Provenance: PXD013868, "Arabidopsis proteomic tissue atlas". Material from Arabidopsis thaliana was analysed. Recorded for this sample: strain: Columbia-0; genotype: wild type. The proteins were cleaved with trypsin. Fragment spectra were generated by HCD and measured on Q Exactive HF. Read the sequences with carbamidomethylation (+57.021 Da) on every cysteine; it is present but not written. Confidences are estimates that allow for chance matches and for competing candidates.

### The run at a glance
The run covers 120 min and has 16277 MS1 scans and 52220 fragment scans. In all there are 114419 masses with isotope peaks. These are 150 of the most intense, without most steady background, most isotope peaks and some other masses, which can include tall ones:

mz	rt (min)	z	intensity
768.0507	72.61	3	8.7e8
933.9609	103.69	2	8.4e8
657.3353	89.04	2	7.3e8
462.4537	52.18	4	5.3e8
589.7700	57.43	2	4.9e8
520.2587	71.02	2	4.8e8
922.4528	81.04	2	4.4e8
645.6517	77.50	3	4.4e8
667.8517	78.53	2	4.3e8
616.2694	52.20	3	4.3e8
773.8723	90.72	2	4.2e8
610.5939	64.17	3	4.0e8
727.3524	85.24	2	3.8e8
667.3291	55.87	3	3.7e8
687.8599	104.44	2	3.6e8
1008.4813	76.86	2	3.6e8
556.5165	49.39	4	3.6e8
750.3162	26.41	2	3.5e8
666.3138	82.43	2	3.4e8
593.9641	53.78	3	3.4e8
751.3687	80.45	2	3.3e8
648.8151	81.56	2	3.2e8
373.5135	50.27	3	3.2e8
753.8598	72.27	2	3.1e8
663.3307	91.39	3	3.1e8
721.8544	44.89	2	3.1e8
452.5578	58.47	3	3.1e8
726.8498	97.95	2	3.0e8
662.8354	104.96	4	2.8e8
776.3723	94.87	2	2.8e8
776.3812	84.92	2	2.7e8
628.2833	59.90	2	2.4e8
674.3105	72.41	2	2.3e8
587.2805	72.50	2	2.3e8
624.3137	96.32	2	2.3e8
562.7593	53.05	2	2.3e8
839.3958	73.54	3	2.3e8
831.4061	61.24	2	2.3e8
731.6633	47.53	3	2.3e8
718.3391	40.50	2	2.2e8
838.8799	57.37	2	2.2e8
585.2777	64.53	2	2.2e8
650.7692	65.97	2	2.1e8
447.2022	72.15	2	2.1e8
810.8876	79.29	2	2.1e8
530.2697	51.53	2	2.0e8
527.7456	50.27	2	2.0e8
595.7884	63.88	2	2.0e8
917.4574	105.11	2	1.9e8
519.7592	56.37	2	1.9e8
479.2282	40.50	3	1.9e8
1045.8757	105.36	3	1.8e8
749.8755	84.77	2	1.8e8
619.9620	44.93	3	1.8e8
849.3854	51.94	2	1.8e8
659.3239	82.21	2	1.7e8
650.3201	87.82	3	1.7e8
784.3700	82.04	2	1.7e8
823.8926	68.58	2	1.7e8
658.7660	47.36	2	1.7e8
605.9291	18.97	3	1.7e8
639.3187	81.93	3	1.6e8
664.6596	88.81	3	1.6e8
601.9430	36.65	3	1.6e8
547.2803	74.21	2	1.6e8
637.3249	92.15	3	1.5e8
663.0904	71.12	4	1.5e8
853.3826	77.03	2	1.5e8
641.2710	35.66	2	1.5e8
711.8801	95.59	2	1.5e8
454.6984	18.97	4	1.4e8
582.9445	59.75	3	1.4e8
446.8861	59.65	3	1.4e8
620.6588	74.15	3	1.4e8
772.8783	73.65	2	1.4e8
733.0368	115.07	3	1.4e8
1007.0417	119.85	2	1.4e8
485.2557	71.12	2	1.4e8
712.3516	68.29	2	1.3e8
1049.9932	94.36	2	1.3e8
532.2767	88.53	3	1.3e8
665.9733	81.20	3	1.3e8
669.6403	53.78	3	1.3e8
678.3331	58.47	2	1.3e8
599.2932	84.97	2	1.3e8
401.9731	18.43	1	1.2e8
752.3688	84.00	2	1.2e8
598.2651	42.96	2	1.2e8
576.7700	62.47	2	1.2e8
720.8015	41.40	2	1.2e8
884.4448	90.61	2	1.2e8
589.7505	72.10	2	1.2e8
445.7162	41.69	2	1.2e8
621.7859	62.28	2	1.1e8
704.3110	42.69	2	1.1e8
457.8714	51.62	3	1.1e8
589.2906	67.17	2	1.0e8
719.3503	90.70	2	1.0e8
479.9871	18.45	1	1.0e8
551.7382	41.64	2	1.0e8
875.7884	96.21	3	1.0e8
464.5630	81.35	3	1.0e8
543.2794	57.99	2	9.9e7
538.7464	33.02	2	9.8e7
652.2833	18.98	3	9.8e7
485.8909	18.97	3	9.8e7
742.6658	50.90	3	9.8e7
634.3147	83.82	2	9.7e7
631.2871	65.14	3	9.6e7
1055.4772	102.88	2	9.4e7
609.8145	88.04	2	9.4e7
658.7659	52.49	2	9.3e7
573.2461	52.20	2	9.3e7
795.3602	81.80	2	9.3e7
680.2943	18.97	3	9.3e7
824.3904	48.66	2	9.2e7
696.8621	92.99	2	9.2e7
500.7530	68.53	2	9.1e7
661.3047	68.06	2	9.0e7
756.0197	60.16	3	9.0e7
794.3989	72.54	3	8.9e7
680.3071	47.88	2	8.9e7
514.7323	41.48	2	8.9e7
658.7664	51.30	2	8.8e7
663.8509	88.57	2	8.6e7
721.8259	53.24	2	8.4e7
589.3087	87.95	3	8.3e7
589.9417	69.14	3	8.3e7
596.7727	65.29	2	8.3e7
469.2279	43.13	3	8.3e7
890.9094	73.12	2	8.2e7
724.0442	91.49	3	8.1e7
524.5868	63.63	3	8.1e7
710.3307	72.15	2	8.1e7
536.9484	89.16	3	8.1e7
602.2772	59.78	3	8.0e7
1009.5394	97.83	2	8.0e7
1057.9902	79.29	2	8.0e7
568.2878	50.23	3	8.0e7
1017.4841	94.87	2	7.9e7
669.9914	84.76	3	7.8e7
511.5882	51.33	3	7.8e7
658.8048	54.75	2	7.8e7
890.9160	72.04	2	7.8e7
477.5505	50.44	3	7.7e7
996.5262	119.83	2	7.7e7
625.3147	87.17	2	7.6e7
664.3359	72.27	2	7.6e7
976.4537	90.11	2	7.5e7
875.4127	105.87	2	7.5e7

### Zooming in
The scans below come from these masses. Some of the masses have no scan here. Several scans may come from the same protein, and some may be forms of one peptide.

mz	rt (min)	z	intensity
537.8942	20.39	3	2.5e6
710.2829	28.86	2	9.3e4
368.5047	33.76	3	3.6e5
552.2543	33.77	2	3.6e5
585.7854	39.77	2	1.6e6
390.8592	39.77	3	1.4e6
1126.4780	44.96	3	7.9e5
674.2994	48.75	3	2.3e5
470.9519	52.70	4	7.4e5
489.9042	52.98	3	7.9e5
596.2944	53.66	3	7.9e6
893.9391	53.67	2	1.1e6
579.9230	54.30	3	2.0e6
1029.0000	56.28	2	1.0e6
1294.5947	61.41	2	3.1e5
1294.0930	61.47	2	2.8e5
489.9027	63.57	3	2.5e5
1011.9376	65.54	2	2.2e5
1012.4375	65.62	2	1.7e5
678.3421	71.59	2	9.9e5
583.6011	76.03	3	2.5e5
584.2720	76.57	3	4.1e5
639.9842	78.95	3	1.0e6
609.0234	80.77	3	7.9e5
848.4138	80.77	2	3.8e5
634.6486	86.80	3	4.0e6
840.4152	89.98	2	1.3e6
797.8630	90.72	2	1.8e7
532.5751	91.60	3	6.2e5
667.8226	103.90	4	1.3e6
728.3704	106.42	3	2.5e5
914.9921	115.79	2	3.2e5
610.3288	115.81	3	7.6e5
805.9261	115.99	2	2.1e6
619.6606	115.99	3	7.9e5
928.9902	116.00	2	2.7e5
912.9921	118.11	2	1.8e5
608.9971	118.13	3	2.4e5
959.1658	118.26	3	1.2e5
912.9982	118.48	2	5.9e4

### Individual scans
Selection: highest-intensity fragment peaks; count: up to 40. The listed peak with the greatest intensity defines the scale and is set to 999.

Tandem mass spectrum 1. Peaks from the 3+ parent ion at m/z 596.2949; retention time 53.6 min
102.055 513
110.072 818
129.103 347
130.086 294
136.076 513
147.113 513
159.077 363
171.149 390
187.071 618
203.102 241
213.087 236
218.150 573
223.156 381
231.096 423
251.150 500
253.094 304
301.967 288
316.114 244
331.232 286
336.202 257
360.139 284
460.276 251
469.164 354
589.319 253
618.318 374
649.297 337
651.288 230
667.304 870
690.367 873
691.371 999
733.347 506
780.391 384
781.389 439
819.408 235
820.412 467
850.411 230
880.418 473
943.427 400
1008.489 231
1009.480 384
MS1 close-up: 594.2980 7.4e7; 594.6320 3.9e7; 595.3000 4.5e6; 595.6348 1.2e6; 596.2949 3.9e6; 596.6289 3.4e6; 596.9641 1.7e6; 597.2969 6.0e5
Fragment assignments: 147.113 -> y1 | 218.150 -> y2 | 331.232 -> y3 | 460.276 -> y4 | 589.319 -> y5 | 690.367 -> y6 | 819.408 -> y7 | 336.202 -> b3 | 667.304 -> b6 | 780.391 -> b7 | 129.103 -> y1-H2O | 130.086 -> y1-NH3 | 649.297 -> b6-H2O | 171.149 -> a2 | 360.139 -> internal ETE | 469.164 -> internal HDSE | 102.055 -> imm E | 110.072 -> imm H
Top candidate: VVHDSELSTETEEIAK (confidence 99%)
From: Homoserine dehydrogenase (At5g21060, F4K6Y9)

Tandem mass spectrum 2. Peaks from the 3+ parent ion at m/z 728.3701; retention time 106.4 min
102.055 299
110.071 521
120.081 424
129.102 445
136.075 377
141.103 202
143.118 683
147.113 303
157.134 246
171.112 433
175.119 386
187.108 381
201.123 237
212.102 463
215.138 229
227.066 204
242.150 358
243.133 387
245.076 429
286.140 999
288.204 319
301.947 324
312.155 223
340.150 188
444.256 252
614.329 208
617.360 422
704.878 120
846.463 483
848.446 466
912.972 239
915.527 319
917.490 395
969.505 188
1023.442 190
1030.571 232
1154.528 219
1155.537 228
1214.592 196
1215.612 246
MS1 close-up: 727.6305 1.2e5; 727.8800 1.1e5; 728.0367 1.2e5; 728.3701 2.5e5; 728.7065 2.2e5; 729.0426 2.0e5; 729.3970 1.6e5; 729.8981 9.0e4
Fragment assignments: 175.119 -> y1 | 617.360 -> y5 | 915.527 -> y8 | 704.878 -> y12++ | 848.446 -> y15++ | 912.972 -> y16++ | 969.505 -> y17++ | 245.076 -> b2 | 227.066 -> b2-H2O | 340.150 -> b3-H2O | 102.055 -> a1 | 136.075 -> imm Y
Top candidate: EDIESSLSDYKNALSILER as its M+1 isotope (confidence 90%)
From: Tetratricopeptide SHNi-TPR domain-containing protein (At4g37210, A0A654FW96)

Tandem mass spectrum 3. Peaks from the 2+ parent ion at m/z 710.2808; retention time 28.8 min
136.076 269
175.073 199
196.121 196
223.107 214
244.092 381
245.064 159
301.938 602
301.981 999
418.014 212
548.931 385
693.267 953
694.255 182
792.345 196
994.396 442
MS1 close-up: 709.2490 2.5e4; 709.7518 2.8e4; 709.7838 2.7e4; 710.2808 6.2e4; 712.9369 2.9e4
Fragment assignments: 693.267 -> y6 | 792.345 -> y7 | 994.396 -> y9 | 175.073 -> b2 | 244.092 -> b3-H2O | 136.076 -> imm Y
Top candidate: SSSYDSVSDNDDK as its M+1 isotope (confidence 90%)

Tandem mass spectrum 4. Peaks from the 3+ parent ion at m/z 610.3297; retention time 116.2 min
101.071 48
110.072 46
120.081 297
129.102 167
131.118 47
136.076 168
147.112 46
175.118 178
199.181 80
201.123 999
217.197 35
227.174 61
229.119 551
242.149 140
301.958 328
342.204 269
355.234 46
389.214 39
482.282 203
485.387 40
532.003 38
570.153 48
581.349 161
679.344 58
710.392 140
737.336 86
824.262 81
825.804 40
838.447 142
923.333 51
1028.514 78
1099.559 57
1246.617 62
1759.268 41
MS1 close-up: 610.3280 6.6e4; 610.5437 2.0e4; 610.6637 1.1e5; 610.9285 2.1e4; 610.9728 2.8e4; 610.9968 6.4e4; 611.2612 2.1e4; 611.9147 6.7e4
Fragment assignments: 175.118 -> y1 | 482.282 -> y4 | 581.349 -> y5 | 710.392 -> y6 | 838.447 -> y7 | 1028.514 -> y8 | 1099.559 -> y9 | 1246.617 -> y10 | 229.119 -> b2 | 342.204 -> b3 | 679.344 -> y11-NH3++ | 201.123 -> a2 | 199.181 -> internal II-CO | 227.174 -> internal II | 242.149 -> internal LQ | 355.234 -> internal ILQ | 389.214 -> internal LQF | 101.071 -> imm Q | 110.072 -> imm H | 120.081 -> imm F
Top candidate: DIILQFAW[Trp->Kynurenin]QEVGHLR (confidence 90%)
From: hypothetical protein (AT9943_LOCUS3315, A0A7G2E0K4)

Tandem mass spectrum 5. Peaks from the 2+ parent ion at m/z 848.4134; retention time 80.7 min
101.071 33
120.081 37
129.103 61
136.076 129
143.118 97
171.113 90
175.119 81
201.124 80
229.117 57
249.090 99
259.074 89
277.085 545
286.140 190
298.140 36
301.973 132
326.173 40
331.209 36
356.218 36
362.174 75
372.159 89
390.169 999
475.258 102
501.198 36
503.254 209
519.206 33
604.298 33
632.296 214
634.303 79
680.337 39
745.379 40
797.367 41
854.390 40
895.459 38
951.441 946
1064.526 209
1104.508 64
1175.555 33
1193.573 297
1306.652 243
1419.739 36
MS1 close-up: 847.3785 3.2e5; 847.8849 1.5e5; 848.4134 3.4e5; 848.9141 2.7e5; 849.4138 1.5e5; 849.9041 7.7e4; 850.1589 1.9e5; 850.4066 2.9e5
Fragment assignments: 634.303 -> y5 | 797.367 -> y6 | 854.390 -> y7 | 951.441 -> y8 | 1064.526 -> y9 | 1193.573 -> y10 | 1306.652 -> y11 | 1419.739 -> y12 | 277.085 -> b2 | 390.169 -> b3 | 503.254 -> b4 | 632.296 -> b5 | 745.379 -> b6 | 129.103 -> y1-H2O | 1175.555 -> y10-H2O | 259.074 -> b2-H2O | 326.173 -> b3-CH4SO | 372.159 -> b3-H2O | 249.090 -> a2 | 362.174 -> a3 | 475.258 -> a4 | 604.298 -> a5 | 356.218 -> internal ELI | 101.071 -> imm Q | 136.076 -> imm Y
Top candidate: M[Oxidation]ELIELPGYTQEEK (confidence 99%)
From: Lon protease homolog 2, peroxisomal (LON2, O64948)

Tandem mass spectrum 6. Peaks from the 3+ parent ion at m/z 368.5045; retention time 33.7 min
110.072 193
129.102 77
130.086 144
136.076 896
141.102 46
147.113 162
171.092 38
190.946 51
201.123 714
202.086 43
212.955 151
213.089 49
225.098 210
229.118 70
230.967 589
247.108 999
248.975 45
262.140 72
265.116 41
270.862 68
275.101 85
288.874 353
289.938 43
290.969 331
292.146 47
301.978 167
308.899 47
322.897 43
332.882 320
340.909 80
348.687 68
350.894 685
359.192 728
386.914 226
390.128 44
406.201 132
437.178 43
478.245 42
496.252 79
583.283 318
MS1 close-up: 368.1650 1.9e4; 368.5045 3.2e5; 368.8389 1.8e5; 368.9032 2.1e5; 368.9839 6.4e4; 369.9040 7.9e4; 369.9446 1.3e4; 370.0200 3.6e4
Fragment assignments: 147.113 -> y1 | 262.140 -> y2 | 359.192 -> y3 | 496.252 -> y4 | 583.283 -> y5 | 292.146 -> y5++ | 348.687 -> y6++ | 406.201 -> y7++ | 129.102 -> y1-H2O | 130.086 -> y1-NH3 | 171.092 -> y3-H2O++ | 478.245 -> y4-H2O | 275.101 -> b2-H2O | 390.128 -> b3-H2O | 265.116 -> a2 | 437.178 -> internal SHPD | 110.072 -> imm H | 136.076 -> imm Y
Top candidate: EYDLSHPDK (confidence 99%)
From: hypothetical protein (AT9943_LOCUS18664, A0A7G2F6T4)

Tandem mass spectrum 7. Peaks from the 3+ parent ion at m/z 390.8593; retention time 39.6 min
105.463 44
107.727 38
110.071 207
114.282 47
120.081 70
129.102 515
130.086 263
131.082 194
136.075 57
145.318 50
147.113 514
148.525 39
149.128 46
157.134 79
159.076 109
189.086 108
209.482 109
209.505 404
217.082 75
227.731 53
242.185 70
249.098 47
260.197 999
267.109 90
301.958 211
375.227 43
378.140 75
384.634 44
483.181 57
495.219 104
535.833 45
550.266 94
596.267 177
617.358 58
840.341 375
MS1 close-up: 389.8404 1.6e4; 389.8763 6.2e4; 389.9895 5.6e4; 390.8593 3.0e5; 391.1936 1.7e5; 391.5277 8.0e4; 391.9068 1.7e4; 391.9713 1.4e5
Fragment assignments: 147.113 -> y1 | 260.197 -> y2 | 375.227 -> y3 | 617.358 -> y5 | 550.266 -> y9++ | 159.076 -> b2 | 129.102 -> y1-H2O | 130.086 -> y1-NH3 | 242.185 -> y2-H2O | 131.082 -> a2 | 189.086 -> internal SE-CO | 217.082 -> internal SE | 249.098 -> internal EH-H2O | 267.109 -> internal EH | 483.181 -> internal SEEH | 495.219 -> internal HELD | 110.071 -> imm H
Top candidate: ASEEHELDLK (confidence 99%)
From: Lon protease homolog 2, peroxisomal (LON2, O64948)

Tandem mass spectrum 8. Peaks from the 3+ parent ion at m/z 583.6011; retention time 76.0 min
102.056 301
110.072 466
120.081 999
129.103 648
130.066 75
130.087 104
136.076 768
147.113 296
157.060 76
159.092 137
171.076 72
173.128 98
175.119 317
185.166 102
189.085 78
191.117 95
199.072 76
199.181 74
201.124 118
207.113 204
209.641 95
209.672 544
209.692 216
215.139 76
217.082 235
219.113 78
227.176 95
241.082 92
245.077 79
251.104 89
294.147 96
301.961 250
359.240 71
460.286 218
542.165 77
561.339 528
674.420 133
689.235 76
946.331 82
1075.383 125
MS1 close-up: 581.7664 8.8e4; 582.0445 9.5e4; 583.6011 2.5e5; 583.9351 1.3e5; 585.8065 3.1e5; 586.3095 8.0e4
Fragment assignments: 175.119 -> y1 | 359.240 -> y3 | 460.286 -> y4 | 561.339 -> y5 | 674.420 -> y6 | 542.165 -> b4 | 689.235 -> b5 | 946.331 -> b7 | 1075.383 -> b8 | 102.056 -> imm E | 110.072 -> imm H | 120.081 -> imm F
Top candidate: CDHEFQEELTTALR (confidence 99%)
From: Tryptophan synthase (At5g28237, A0A7G2FFL9)

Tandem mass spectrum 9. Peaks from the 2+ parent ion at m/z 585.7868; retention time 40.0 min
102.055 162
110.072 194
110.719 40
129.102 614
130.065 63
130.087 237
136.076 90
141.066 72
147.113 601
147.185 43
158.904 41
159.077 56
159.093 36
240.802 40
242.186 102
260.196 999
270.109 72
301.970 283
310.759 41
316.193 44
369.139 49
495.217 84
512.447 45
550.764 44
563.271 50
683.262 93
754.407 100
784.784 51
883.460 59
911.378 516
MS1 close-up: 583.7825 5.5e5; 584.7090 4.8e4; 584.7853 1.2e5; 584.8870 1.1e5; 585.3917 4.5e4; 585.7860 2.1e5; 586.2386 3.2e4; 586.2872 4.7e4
Same neutral mass as scan 7, in a different charge state and at about the same time. Shared peaks include scan 7's b2, y1 and y2.
Fragment assignments: 147.113 -> y1 | 260.196 -> y2 | 754.407 -> y6 | 883.460 -> y7 | 159.077 -> b2 | 683.262 -> b6 | 911.378 -> b8 | 129.102 -> y1-H2O | 130.087 -> y1-NH3 | 242.186 -> y2-H2O | 141.066 -> b2-H2O | 270.109 -> b3-H2O | 495.217 -> internal HELD | 102.055 -> imm E | 110.072 -> imm H
Top candidate: ASEEHELDLK (confidence 99%)
From: Lon protease homolog 2, peroxisomal (LON2, O64948)

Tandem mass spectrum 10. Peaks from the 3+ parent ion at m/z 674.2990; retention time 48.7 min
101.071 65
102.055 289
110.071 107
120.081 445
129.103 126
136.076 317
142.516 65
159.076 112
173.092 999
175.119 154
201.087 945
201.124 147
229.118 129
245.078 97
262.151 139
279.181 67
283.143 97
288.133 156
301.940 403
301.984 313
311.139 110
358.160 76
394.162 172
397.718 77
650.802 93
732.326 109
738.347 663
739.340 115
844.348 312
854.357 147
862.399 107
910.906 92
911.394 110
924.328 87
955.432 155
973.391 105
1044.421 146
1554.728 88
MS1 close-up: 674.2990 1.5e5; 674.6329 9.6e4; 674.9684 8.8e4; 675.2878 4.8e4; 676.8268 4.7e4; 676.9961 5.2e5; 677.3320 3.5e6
Fragment assignments: 175.119 -> y1 | 262.151 -> y2 | 738.347 -> y6 | 650.802 -> y11++ | 732.326 -> y12++ | 854.357 -> y14++ | 910.906 -> y15++ | 201.087 -> b2 | 173.092 -> a2 | 201.124 -> internal LD-CO | 229.118 -> internal LD | 245.078 -> internal DE | 358.160 -> internal ELD | 394.162 -> internal YET | 102.055 -> imm E | 136.076 -> imm Y
Top candidate: AELDEYETM[Oxidation]GKPSYESR (confidence 90%)
From: Homeobox-DDT domain protein RLT1 (RLT1, F4HY56)

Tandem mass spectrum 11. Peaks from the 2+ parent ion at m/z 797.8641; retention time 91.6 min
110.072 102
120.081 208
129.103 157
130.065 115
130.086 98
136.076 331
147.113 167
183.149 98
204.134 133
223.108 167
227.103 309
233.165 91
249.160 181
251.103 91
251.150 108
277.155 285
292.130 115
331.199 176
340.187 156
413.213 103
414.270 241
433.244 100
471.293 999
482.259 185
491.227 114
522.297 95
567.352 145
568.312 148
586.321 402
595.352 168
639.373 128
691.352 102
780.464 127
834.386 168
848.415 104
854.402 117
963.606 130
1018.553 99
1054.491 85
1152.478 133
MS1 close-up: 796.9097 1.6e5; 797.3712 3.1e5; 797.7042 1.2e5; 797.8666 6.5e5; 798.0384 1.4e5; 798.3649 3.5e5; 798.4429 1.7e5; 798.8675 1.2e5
Fragment assignments: 848.415 -> y6 | 251.103 -> b2 | 223.108 -> a2 | 110.072 -> imm H | 120.081 -> imm F | 136.076 -> imm Y
Top candidate: SYFDSFHFQFNR (confidence 60%); or something else (confidence 40%)
From: hypothetical protein (AT9943_LOCUS10685, A0A7G2ENY5), if the peptide is right

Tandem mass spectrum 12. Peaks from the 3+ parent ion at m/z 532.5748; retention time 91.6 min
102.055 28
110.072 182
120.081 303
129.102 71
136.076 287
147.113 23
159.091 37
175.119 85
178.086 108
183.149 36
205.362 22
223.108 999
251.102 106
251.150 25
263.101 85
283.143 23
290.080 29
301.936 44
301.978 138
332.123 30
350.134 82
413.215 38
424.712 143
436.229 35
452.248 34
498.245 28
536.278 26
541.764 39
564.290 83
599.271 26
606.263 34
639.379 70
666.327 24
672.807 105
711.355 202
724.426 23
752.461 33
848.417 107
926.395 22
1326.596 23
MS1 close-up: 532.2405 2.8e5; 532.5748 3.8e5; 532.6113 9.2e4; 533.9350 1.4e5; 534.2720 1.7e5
Fragment assignments: 175.119 -> y1 | 436.229 -> y3 | 564.290 -> y4 | 711.355 -> y5 | 848.417 -> y6 | 424.712 -> y6++ | 498.245 -> y7++ | 541.764 -> y8++ | 599.271 -> y9++ | 672.807 -> y10++ | 251.102 -> b2 | 1326.596 -> y10-H2O | 223.108 -> a2 | 263.101 -> internal FD | 332.123 -> internal FDS-H2O | 350.134 -> internal FDS | 110.072 -> imm H | 120.081 -> imm F | 136.076 -> imm Y
Top candidate: SYFDSFHFQFNR as its M+1 isotope (confidence 99%)
From: hypothetical protein (AT9943_LOCUS10685, A0A7G2ENY5)

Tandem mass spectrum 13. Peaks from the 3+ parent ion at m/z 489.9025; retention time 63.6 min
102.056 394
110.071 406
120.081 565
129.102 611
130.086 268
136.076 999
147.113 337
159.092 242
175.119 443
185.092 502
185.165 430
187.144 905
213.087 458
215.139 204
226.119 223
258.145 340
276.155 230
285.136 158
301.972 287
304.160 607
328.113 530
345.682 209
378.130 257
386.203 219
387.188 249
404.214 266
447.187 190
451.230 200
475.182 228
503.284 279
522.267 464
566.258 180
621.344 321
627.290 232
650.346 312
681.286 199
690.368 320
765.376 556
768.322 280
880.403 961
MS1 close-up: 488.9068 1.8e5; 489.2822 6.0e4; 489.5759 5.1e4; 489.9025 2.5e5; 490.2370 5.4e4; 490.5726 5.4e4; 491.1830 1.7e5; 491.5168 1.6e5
Fragment assignments: 175.119 -> y1 | 304.160 -> y2 | 451.230 -> y3 | 226.119 -> y3++ | 566.258 -> y4 | 681.286 -> y5 | 768.322 -> y6 | 627.290 -> y10++ | 215.139 -> b2 | 187.144 -> a2 | 378.130 -> internal N[Deamidated]DF | 102.056 -> imm E | 120.081 -> imm F
Top candidate: TLDKELSN[Deamidated]DFER (confidence 99%)
From: Annexin D1 (ANN1, Q9SYT0)

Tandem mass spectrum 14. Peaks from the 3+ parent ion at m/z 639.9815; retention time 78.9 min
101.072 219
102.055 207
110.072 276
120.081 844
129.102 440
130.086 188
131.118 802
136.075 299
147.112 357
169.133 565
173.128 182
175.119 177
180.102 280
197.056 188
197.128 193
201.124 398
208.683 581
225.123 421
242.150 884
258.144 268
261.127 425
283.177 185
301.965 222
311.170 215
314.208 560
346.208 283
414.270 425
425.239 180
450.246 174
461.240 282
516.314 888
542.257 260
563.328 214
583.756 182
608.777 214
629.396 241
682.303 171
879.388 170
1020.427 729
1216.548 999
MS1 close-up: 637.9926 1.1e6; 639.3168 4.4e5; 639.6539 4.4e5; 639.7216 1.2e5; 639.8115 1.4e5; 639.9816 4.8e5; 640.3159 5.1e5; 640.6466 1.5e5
Fragment assignments: 147.112 -> y1 | 542.257 -> y4 | 1020.427 -> y8 | 1216.548 -> y10 | 608.777 -> y10++ | 242.150 -> b2 | 129.102 -> y1-H2O | 130.086 -> y1-NH3 | 258.144 -> y2-H2O | 225.123 -> b2-NH3 | 311.170 -> b3-H2O | 425.239 -> b4-NH3 | 169.133 -> internal PV-CO | 173.128 -> internal SI-CO | 197.128 -> internal PV | 201.124 -> internal SI | 261.127 -> internal LM[Oxidation] | 314.208 -> internal SIL | 461.240 -> internal SILM[Oxidation] | 101.072 -> imm Q | 102.055 -> imm E | 110.072 -> imm H | 120.081 -> imm F
Top candidate: LQSILM[Oxidation]PVSEFDHEEK (confidence 90%)
From: hypothetical protein (AT9943_LOCUS10685, A0A7G2ENY5)

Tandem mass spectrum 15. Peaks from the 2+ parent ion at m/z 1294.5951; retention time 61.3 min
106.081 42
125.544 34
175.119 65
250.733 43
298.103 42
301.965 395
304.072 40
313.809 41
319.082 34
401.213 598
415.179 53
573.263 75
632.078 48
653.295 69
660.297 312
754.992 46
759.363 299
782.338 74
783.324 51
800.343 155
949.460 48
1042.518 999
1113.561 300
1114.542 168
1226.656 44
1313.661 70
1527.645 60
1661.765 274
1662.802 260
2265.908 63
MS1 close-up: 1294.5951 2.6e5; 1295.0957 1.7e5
Fragment assignments: 175.119 -> y1 | 401.213 -> y3 | 573.263 -> y5 | 660.297 -> y6 | 759.363 -> y7 | 1042.518 -> y10 | 1113.561 -> y11 | 1226.656 -> y12 | 1313.661 -> y13 | 415.179 -> b4 | 800.343 -> b7 | 298.103 -> b3-H2O | 653.295 -> b6-H2O | 782.338 -> b7-H2O | 783.324 -> b7-NH3 | 1527.645 -> b15-H2O
Top candidate: EGEVQQESSNGESLAPSVVSGDPER as its M+1 isotope (confidence 85%); or something else (confidence 15%)
From: Tetratricopeptide SHNi-TPR domain-containing protein (At4g37210, A0A654FW96)

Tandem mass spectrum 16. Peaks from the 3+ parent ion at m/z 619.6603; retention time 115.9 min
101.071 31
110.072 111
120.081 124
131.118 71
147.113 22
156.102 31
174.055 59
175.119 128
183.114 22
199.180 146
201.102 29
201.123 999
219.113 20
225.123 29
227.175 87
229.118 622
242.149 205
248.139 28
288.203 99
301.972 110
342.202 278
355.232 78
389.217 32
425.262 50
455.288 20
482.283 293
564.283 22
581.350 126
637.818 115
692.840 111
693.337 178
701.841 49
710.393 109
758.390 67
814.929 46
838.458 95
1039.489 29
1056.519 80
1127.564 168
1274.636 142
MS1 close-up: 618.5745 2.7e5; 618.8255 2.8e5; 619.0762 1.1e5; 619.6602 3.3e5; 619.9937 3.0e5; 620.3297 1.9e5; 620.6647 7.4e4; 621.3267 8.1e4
Against scan 4, the neutral mass is about 27.99 Da heavier. Shared peaks include that scan's b2, b3, y1, y4, y5, y6 and y7. Shifted by that mass: that scan's y8 to 1056.519, y9 to 1127.564, y10 to 1274.636.
Fragment assignments: 175.119 -> y1 | 288.203 -> y2 | 425.262 -> y3 | 482.283 -> y4 | 581.350 -> y5 | 710.393 -> y6 | 838.458 -> y7 | 1056.519 -> y8 | 1127.564 -> y9 | 564.283 -> y9++ | 1274.636 -> y10 | 637.818 -> y10++ | 701.841 -> y11++ | 758.390 -> y12++ | 814.929 -> y13++ | 229.118 -> b2 | 342.202 -> b3 | 455.288 -> b4 | 1039.489 -> y8-NH3 | 692.840 -> y11-H2O++ | 693.337 -> y11-NH3++ | 201.123 -> a2 | 199.180 -> internal II-CO | 219.113 -> internal FA | 227.175 -> internal II | 242.149 -> internal LQ | 355.232 -> internal ILQ | 389.217 -> internal LQF | 101.071 -> imm Q | 110.072 -> imm H | 120.081 -> imm F
Top candidate: DIILQFAW[Dioxidation]QEVGHLR (confidence 90%)
From: hypothetical protein (AT9943_LOCUS3315, A0A7G2E0K4)

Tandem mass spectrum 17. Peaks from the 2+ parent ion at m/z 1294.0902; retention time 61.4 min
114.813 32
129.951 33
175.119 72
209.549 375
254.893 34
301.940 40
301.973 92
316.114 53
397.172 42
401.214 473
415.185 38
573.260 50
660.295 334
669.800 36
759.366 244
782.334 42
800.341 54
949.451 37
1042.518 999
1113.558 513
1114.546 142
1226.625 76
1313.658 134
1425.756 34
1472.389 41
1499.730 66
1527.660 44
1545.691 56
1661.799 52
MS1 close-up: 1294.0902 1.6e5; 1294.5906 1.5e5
Fragment assignments: 175.119 -> y1 | 401.214 -> y3 | 573.260 -> y5 | 660.295 -> y6 | 759.366 -> y7 | 1042.518 -> y10 | 1113.558 -> y11 | 1226.625 -> y12 | 1313.658 -> y13 | 1499.730 -> y15 | 316.114 -> b3 | 415.185 -> b4 | 800.341 -> b7 | 1545.691 -> b15 | 397.172 -> b4-H2O | 782.334 -> b7-H2O | 1527.660 -> b15-H2O
Top candidate: EGEVQQESSNGESLAPSVVSGDPER (confidence 99%)
From: Tetratricopeptide SHNi-TPR domain-containing protein (At4g37210, A0A654FW96)

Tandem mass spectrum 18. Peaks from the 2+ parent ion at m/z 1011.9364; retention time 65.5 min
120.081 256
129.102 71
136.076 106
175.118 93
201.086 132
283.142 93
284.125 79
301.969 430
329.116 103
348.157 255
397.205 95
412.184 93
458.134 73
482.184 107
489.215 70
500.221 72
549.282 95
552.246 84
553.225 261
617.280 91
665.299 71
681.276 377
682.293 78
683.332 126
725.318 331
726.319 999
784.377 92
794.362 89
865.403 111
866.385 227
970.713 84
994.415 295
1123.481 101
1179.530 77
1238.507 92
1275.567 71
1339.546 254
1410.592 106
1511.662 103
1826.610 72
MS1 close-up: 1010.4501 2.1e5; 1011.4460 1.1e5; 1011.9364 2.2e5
Fragment assignments: 175.118 -> y1 | 482.184 -> y3 | 553.225 -> y4 | 681.276 -> y5 | 794.362 -> y6 | 865.403 -> y7 | 1123.481 -> y9 | 1238.507 -> y10 | 1339.546 -> y11 | 1410.592 -> y12 | 1511.662 -> y13 | 201.086 -> b2 | 348.157 -> b3 | 617.280 -> y5-CH4SO | 489.215 -> y8-NH3++ | 1275.567 -> y11-CH4SO | 665.299 -> b6-H2O | 412.184 -> internal FYT | 120.081 -> imm F | 136.076 -> imm Y
Top candidate: AEFYTATDEEAIQACM[Oxidation]R as its M+1 isotope (confidence 99%)
From: Tryptophan synthase (At5g28237, A0A7G2FFL9)

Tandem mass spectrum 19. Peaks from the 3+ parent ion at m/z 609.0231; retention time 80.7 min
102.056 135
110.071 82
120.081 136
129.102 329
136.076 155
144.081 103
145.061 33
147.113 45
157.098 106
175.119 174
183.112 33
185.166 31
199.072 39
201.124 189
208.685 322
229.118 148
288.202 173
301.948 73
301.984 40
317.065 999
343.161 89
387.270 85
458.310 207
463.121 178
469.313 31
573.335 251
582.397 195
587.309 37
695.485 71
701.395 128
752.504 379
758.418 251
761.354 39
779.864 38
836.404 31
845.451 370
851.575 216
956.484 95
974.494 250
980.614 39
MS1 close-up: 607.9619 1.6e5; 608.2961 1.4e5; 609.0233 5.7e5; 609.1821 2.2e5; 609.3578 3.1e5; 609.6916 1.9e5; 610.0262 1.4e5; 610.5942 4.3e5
Fragment assignments: 175.119 -> y1 | 288.202 -> y2 | 387.270 -> y3 | 458.310 -> y4 | 573.335 -> y5 | 701.395 -> y6 | 758.418 -> y7 | 845.451 -> y8 | 974.494 -> y9 | 469.313 -> b5 | 582.397 -> b6 | 695.485 -> b7 | 752.504 -> b8 | 851.575 -> b9 | 980.614 -> b10 | 956.484 -> y9-H2O | 129.102 -> internal GV-CO | 145.061 -> internal SG | 157.098 -> internal GV | 201.124 -> internal VE-CO | 229.118 -> internal VE | 102.056 -> imm E
Top candidate: KLVAGLLGVESGQDAVIR (confidence 99%)
From: hypothetical protein (AT9943_LOCUS3315, A0A7G2E0K4)

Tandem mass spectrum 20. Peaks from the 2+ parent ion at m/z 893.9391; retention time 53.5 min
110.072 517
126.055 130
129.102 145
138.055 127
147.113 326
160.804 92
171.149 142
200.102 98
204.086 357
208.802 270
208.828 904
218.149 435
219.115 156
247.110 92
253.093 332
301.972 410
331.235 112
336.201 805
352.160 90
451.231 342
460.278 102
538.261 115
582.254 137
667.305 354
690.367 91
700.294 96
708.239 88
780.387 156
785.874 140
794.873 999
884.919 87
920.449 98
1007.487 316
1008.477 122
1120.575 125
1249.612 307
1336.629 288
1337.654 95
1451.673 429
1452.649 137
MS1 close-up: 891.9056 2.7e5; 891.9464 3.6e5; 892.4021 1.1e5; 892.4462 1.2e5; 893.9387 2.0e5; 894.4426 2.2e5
The same neutral mass as scan 1, at another charge and at about the same time. Recurring here: scan 1's b3, b6, b7, y1, y2, y3, y4 and y6.
Fragment assignments: 147.113 -> y1 | 218.149 -> y2 | 331.235 -> y3 | 460.278 -> y4 | 690.367 -> y6 | 920.449 -> y8 | 1007.487 -> y9 | 1120.575 -> y10 | 1249.612 -> y11 | 1451.673 -> y13 | 794.873 -> y14++ | 336.201 -> b3 | 451.231 -> b4 | 538.261 -> b5 | 667.305 -> b6 | 780.387 -> b7 | 129.102 -> y1-H2O | 785.874 -> y14-H2O++ | 171.149 -> a2 | 253.093 -> internal HD | 352.160 -> internal VHD | 110.072 -> imm H
Top candidate: VVHDSELSTETEEIAK (confidence 99%)
From: Homoserine dehydrogenase (At5g21060, F4K6Y9)

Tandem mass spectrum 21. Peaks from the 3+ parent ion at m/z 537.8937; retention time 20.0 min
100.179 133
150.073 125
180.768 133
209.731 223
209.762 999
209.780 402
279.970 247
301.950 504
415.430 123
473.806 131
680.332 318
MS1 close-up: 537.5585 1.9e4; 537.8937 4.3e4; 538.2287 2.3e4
Fragment assignments: -
Top candidate: none found

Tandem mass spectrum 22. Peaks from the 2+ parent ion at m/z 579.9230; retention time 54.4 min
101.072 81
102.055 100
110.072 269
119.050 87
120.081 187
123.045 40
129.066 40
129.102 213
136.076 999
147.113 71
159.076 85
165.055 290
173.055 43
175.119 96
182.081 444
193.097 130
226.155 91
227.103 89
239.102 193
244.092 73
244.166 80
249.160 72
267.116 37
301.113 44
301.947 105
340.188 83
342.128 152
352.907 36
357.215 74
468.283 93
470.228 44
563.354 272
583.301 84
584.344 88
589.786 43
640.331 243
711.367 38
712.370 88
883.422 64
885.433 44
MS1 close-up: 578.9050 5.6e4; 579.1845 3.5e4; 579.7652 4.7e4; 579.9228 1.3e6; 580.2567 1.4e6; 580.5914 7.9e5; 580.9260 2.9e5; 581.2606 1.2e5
Fragment assignments: -
Top candidate: no peptide assigned

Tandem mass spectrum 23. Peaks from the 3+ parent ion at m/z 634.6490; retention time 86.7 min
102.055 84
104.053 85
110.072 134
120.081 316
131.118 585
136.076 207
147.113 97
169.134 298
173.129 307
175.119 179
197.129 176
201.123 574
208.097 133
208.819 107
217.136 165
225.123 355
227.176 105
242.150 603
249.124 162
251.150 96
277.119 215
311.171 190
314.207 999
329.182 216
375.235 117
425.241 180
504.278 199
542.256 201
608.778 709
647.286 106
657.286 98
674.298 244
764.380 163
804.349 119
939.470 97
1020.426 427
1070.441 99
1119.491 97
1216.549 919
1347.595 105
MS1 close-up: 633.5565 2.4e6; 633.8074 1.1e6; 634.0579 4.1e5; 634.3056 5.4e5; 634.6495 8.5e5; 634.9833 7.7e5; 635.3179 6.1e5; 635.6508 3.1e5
Compared with scan 14, this peptide measures about 16.00 Da lighter. Recurring here: scan 14's b2, y1, y4, y8, y10 and y10++.
Fragment assignments: 147.113 -> y1 | 542.256 -> y4 | 657.286 -> y5 | 804.349 -> y6 | 1020.426 -> y8 | 1119.491 -> y9 | 1216.549 -> y10 | 608.778 -> y10++ | 1347.595 -> y11 | 674.298 -> y11++ | 242.150 -> b2 | 329.182 -> b3 | 225.123 -> b2-NH3 | 311.171 -> b3-H2O | 425.241 -> b4-NH3 | 169.134 -> internal PV-CO | 173.129 -> internal SI-CO | 197.129 -> internal PV | 201.123 -> internal SI | 227.176 -> internal IL | 249.124 -> internal EF-CO | 277.119 -> internal EF | 314.207 -> internal SIL | 102.055 -> imm E | 104.053 -> imm M | 110.072 -> imm H | 120.081 -> imm F
Top candidate: LQSILMPVSEFDHEEK (confidence 99%)
From: hypothetical protein (AT9943_LOCUS10685, A0A7G2ENY5)

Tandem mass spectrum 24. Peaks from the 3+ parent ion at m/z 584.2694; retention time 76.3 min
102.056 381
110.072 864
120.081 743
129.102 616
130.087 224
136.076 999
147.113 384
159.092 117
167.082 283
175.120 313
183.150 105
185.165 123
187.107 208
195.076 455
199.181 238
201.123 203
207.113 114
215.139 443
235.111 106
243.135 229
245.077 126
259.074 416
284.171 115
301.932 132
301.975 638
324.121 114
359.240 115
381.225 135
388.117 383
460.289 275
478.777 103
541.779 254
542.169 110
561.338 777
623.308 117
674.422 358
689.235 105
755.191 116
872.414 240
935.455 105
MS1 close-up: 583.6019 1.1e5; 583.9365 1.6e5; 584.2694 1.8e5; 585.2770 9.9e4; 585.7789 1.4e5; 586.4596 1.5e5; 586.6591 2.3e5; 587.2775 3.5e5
Fragment assignments: 175.120 -> y1 | 359.240 -> y3 | 460.289 -> y4 | 561.338 -> y5 | 674.422 -> y6 | 542.169 -> b4 | 689.235 -> b5 | 102.056 -> imm E | 110.072 -> imm H | 120.081 -> imm F
Top candidate: CDHEFQEELTTALR as its M+2 isotope (confidence 98%)
From: Tryptophan synthase (At5g28237, A0A7G2FFL9)

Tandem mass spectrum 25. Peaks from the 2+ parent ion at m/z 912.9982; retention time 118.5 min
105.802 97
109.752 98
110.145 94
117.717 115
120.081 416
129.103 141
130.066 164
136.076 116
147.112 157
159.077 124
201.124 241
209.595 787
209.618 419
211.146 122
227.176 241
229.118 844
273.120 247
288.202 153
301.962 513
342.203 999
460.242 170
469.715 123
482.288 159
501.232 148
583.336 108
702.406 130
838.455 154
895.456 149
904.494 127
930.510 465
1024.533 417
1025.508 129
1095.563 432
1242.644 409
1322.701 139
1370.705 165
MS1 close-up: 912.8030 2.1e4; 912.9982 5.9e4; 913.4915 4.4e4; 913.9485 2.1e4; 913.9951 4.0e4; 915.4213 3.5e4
Relative to scan 4, this peptide measures about 3.99 Da lighter. Shared peaks include scan 4's b2, b3, y4 and y7. Moved by the same mass: that scan's y8 to 1024.533, y9 to 1095.563, y10 to 1242.644.
Fragment assignments: 288.202 -> y2 | 482.288 -> y4 | 838.455 -> y7 | 1024.533 -> y8 | 1095.563 -> y9 | 1242.644 -> y10 | 1370.705 -> y11 | 229.118 -> b2 | 342.203 -> b3 | 583.336 -> b5 | 201.124 -> a2 | 904.494 -> precursor-NH3++ | 227.176 -> internal II | 120.081 -> imm F
Top candidate: DIILQFAWQEVGHLR (confidence 90%)
From: hypothetical protein (AT9943_LOCUS3315, A0A7G2E0K4)

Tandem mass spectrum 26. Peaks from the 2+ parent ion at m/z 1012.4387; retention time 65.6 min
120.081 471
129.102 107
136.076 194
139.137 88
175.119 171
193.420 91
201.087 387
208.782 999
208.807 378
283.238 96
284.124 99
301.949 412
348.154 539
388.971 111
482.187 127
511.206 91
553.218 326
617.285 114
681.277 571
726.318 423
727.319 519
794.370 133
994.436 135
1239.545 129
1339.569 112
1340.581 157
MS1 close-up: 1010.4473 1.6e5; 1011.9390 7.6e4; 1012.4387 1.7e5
Fragment assignments: 175.119 -> y1 | 482.187 -> y3 | 553.218 -> y4 | 681.277 -> y5 | 794.370 -> y6 | 994.436 -> y8 | 1339.569 -> y11 | 201.087 -> b2 | 348.154 -> b3 | 617.285 -> y5-CH4SO | 120.081 -> imm F | 136.076 -> imm Y | 1340.581 -> y11 iso1
Top candidate: AEFYTATDEEAIQACM[Oxidation]R as its M+2 isotope (confidence 99%)
From: Tryptophan synthase (At5g28237, A0A7G2FFL9)

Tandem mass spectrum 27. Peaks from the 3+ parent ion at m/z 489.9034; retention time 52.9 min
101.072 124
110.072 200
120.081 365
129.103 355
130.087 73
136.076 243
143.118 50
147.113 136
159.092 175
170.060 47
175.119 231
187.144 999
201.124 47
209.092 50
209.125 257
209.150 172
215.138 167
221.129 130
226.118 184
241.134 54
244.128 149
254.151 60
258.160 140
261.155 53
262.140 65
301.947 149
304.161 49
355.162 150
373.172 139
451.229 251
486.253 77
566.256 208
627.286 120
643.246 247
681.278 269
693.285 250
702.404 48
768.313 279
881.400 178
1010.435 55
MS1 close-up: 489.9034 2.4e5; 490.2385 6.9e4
The same precursor as scan 13, but 11 min earlier. Recurring here: scan 13's y1, y2, y3, y3++, y4, y5, y6 and y10++.
Fragment assignments: 175.119 -> y1 | 304.161 -> y2 | 451.229 -> y3 | 226.118 -> y3++ | 566.256 -> y4 | 681.278 -> y5 | 768.313 -> y6 | 881.400 -> y7 | 1010.435 -> y8 | 627.286 -> y10++ | 215.138 -> b2 | 187.144 -> a2 | 201.124 -> internal LS | 244.128 -> internal DK | 355.162 -> internal DKE-H2O | 373.172 -> internal DKE | 486.253 -> internal LDKE | 120.081 -> imm F
Top candidate: TLDKELSN[Deamidated]DFER (confidence 99%)
From: Annexin D1 (ANN1, Q9SYT0)

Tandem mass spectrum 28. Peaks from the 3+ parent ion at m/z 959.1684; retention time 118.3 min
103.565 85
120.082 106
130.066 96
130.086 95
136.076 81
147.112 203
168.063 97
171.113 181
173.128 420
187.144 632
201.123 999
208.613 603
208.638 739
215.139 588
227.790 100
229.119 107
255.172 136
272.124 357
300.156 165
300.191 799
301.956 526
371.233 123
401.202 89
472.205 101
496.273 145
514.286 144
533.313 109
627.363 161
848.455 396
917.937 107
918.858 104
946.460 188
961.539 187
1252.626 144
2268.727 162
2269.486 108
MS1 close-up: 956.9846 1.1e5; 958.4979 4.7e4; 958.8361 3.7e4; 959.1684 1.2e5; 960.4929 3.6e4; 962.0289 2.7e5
Fragment assignments: 147.112 -> y1 | 187.144 -> y3++ | 533.313 -> y4 | 848.455 -> y7 | 961.539 -> y8 | 1252.626 -> y21++ | 201.123 -> b2 | 300.191 -> b3 | 371.233 -> b4 | 130.086 -> y1-NH3 | 173.128 -> a2 | 171.113 -> internal VA | 229.119 -> internal LN[Deamidated]
Top candidate: SLVAPM[Oxidation]DVLKEELN[Deamidated]DELLSEVCLIK as its M+1 isotope (confidence 65%); or SLVAPM[Oxidation]DVLKEELNDELLSEVCLIK as its M+2 isotope (confidence 20%)
The 1 Da shift has two readings: isotope or deamidation.
From: Homoserine dehydrogenase (At5g21060, F4K6Y9)

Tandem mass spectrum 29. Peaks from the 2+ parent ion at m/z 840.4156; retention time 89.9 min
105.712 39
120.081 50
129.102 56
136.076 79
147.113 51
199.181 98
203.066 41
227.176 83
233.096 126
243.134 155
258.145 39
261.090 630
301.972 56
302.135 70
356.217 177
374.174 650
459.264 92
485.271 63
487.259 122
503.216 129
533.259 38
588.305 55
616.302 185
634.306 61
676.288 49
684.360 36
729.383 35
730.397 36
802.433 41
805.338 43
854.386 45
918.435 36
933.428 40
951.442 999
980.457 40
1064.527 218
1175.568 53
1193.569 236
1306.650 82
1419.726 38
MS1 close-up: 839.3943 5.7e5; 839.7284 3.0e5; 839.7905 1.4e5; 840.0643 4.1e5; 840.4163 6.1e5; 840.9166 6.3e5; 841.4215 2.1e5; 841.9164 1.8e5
Against scan 5, the neutral mass is about 16.00 Da lighter. The peaks in common include scan 5's y5, y7, y8, y9, y10, y11 and y12. Shifted by that mass: that scan's b2 to 261.090, b3 to 374.174, b4 to 487.259, b5 to 616.302, b6 to 729.383.
Fragment assignments: 147.113 -> y1 | 533.259 -> y4 | 634.306 -> y5 | 854.386 -> y7 | 951.442 -> y8 | 1064.527 -> y9 | 1193.569 -> y10 | 1306.650 -> y11 | 1419.726 -> y12 | 261.090 -> b2 | 374.174 -> b3 | 487.259 -> b4 | 616.302 -> b5 | 729.383 -> b6 | 129.102 -> y1-H2O | 258.145 -> y2-H2O | 933.428 -> y8-H2O | 1175.568 -> y10-H2O | 233.096 -> a2 | 459.264 -> a4 | 588.305 -> a5 | 199.181 -> internal LI-CO | 227.176 -> internal LI | 243.134 -> internal EL | 356.217 -> internal ELI | 136.076 -> imm Y
Top candidate: MELIELPGYTQEEK (confidence 99%)
From: Lon protease homolog 2, peroxisomal (LON2, O64948)

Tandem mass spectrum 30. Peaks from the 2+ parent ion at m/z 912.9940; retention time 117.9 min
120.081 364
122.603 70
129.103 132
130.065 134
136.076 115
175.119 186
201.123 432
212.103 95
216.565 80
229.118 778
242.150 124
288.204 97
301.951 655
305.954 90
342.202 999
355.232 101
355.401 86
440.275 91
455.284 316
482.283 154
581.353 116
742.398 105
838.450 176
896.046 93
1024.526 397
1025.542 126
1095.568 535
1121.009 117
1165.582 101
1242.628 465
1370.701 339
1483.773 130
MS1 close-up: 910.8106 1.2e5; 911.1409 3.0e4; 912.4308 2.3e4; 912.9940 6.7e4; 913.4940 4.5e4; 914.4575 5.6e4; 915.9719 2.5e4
The same precursor as scan 25. The peaks in common include that scan's b3, y2, y4, y7, y8, y9, y10 and y11.
Fragment assignments: 175.119 -> y1 | 288.204 -> y2 | 482.283 -> y4 | 581.353 -> y5 | 838.450 -> y7 | 1024.526 -> y8 | 1095.568 -> y9 | 1242.628 -> y10 | 1370.701 -> y11 | 1483.773 -> y12 | 742.398 -> y12++ | 229.118 -> b2 | 342.202 -> b3 | 455.284 -> b4 | 201.123 -> a2 | 242.150 -> internal LQ | 355.232 -> internal ILQ | 120.081 -> imm F
Top candidate: DIILQFAWQEVGHLR (confidence 99%)
From: hypothetical protein (AT9943_LOCUS3315, A0A7G2E0K4)

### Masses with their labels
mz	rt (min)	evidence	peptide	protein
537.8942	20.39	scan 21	unknown	-
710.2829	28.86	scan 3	SSSYDSVSDNDDK as its M+1 isotope	-
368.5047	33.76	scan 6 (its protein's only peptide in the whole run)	EYDLSHPDK	hypothetical protein (A0A7G2F6T4) (rests on one peptide)
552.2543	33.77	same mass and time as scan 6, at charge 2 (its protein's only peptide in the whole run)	EYDLSHPDK	hypothetical protein (A0A7G2F6T4) (rests on one peptide)
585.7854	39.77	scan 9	ASEEHELDLK	LON2
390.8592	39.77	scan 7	ASEEHELDLK	LON2
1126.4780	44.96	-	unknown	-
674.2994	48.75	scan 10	AELDEYETM[Oxidation]GKPSYESR	RLT1
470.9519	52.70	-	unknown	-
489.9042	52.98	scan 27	TLDKELSN[Deamidated]DFER	ANN1
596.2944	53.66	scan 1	VVHDSELSTETEEIAK	Homoserine dehydrogenase (F4K6Y9)
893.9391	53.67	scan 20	VVHDSELSTETEEIAK	Homoserine dehydrogenase (F4K6Y9)
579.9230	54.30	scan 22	unknown	-
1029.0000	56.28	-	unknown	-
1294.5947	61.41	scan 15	EGEVQQESSNGESLAPSVVSGDPER as its M+1 isotope	Tetratricopeptide SHNi-TPR domain-containing protein (A0A654FW96)
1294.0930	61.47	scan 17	EGEVQQESSNGESLAPSVVSGDPER	Tetratricopeptide SHNi-TPR domain-containing protein (A0A654FW96)
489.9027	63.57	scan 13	TLDKELSN[Deamidated]DFER	ANN1
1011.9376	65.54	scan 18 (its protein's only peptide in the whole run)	AEFYTATDEEAIQACM[Oxidation]R as its M+1 isotope	Tryptophan synthase (A0A7G2FFL9) (rests on one peptide)
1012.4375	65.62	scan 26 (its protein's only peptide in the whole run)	AEFYTATDEEAIQACM[Oxidation]R as its M+2 isotope	Tryptophan synthase (A0A7G2FFL9) (rests on one peptide)
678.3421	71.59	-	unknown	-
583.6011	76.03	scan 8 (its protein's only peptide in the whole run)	CDHEFQEELTTALR	Tryptophan synthase (A0A7G2FFL9) (rests on one peptide)
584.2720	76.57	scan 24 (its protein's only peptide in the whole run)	CDHEFQEELTTALR as its M+2 isotope	Tryptophan synthase (A0A7G2FFL9) (rests on one peptide)
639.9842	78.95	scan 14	LQSILM[Oxidation]PVSEFDHEEK	hypothetical protein (A0A7G2ENY5)
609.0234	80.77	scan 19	KLVAGLLGVESGQDAVIR	hypothetical protein (A0A7G2E0K4)
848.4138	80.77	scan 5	M[Oxidation]ELIELPGYTQEEK	LON2
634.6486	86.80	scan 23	LQSILMPVSEFDHEEK	hypothetical protein (A0A7G2ENY5)
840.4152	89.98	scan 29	MELIELPGYTQEEK	LON2
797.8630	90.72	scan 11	SYFDSFHFQFNR (uncertain)	hypothetical protein (A0A7G2ENY5), if the peptide is right
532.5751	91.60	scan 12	SYFDSFHFQFNR as its M+1 isotope	hypothetical protein (A0A7G2ENY5)
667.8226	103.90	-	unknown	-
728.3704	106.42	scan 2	EDIESSLSDYKNALSILER as its M+1 isotope	Tetratricopeptide SHNi-TPR domain-containing protein (A0A654FW96)
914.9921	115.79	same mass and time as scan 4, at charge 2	DIILQFAW[Trp->Kynurenin]QEVGHLR	hypothetical protein (A0A7G2E0K4)
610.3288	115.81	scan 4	DIILQFAW[Trp->Kynurenin]QEVGHLR	hypothetical protein (A0A7G2E0K4)
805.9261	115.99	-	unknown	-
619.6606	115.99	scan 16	DIILQFAW[Dioxidation]QEVGHLR	hypothetical protein (A0A7G2E0K4)
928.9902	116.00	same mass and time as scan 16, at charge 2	DIILQFAW[Dioxidation]QEVGHLR	hypothetical protein (A0A7G2E0K4)
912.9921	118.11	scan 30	DIILQFAWQEVGHLR	hypothetical protein (A0A7G2E0K4)
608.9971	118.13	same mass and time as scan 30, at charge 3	DIILQFAWQEVGHLR	hypothetical protein (A0A7G2E0K4)
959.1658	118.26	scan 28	SLVAPM[Oxidation]DVLKEELN[Deamidated]DELLSEVCLIK as its M+1 isotope (uncertain)	Homoserine dehydrogenase (F4K6Y9)
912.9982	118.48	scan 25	DIILQFAWQEVGHLR	hypothetical protein (A0A7G2E0K4)

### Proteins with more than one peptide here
- Scans 1, 20 and 28: 2 peptides of Homoserine dehydrogenase (At5g21060, F4K6Y9). These scans cover residues 46-70 and 89-104 of its 378 residues.
- Scans 2, 15 and 17: 2 peptides of Tetratricopeptide SHNi-TPR domain-containing protein (At4g37210, A0A654FW96). These scans cover residues 150-174 and 254-272 of its 492 residues.
- Scans 4, 16, 19, 25 and 30: 2 peptides of hypothetical protein (AT9943_LOCUS3315, A0A7G2E0K4). These scans cover residues 98-112 and 191-208 of its 319 residues.
- Scans 5, 7, 9 and 29: 2 peptides of Lon protease homolog 2, peroxisomal (LON2, O64948). These scans cover residues 357-366 and 538-551 of its 888 residues.
- Scans 8, 18, 24 and 26: 2 peptides of Tryptophan synthase (At5g28237, A0A7G2FFL9). These scans cover residues 100-113 and 391-407 of its 465 residues.
- Scans 12, 14 and 23: 2 peptides of hypothetical protein (AT9943_LOCUS10685, A0A7G2ENY5). These scans cover residues 41-52 and 843-858 of its 1058 residues. Scan 11 may belong here too.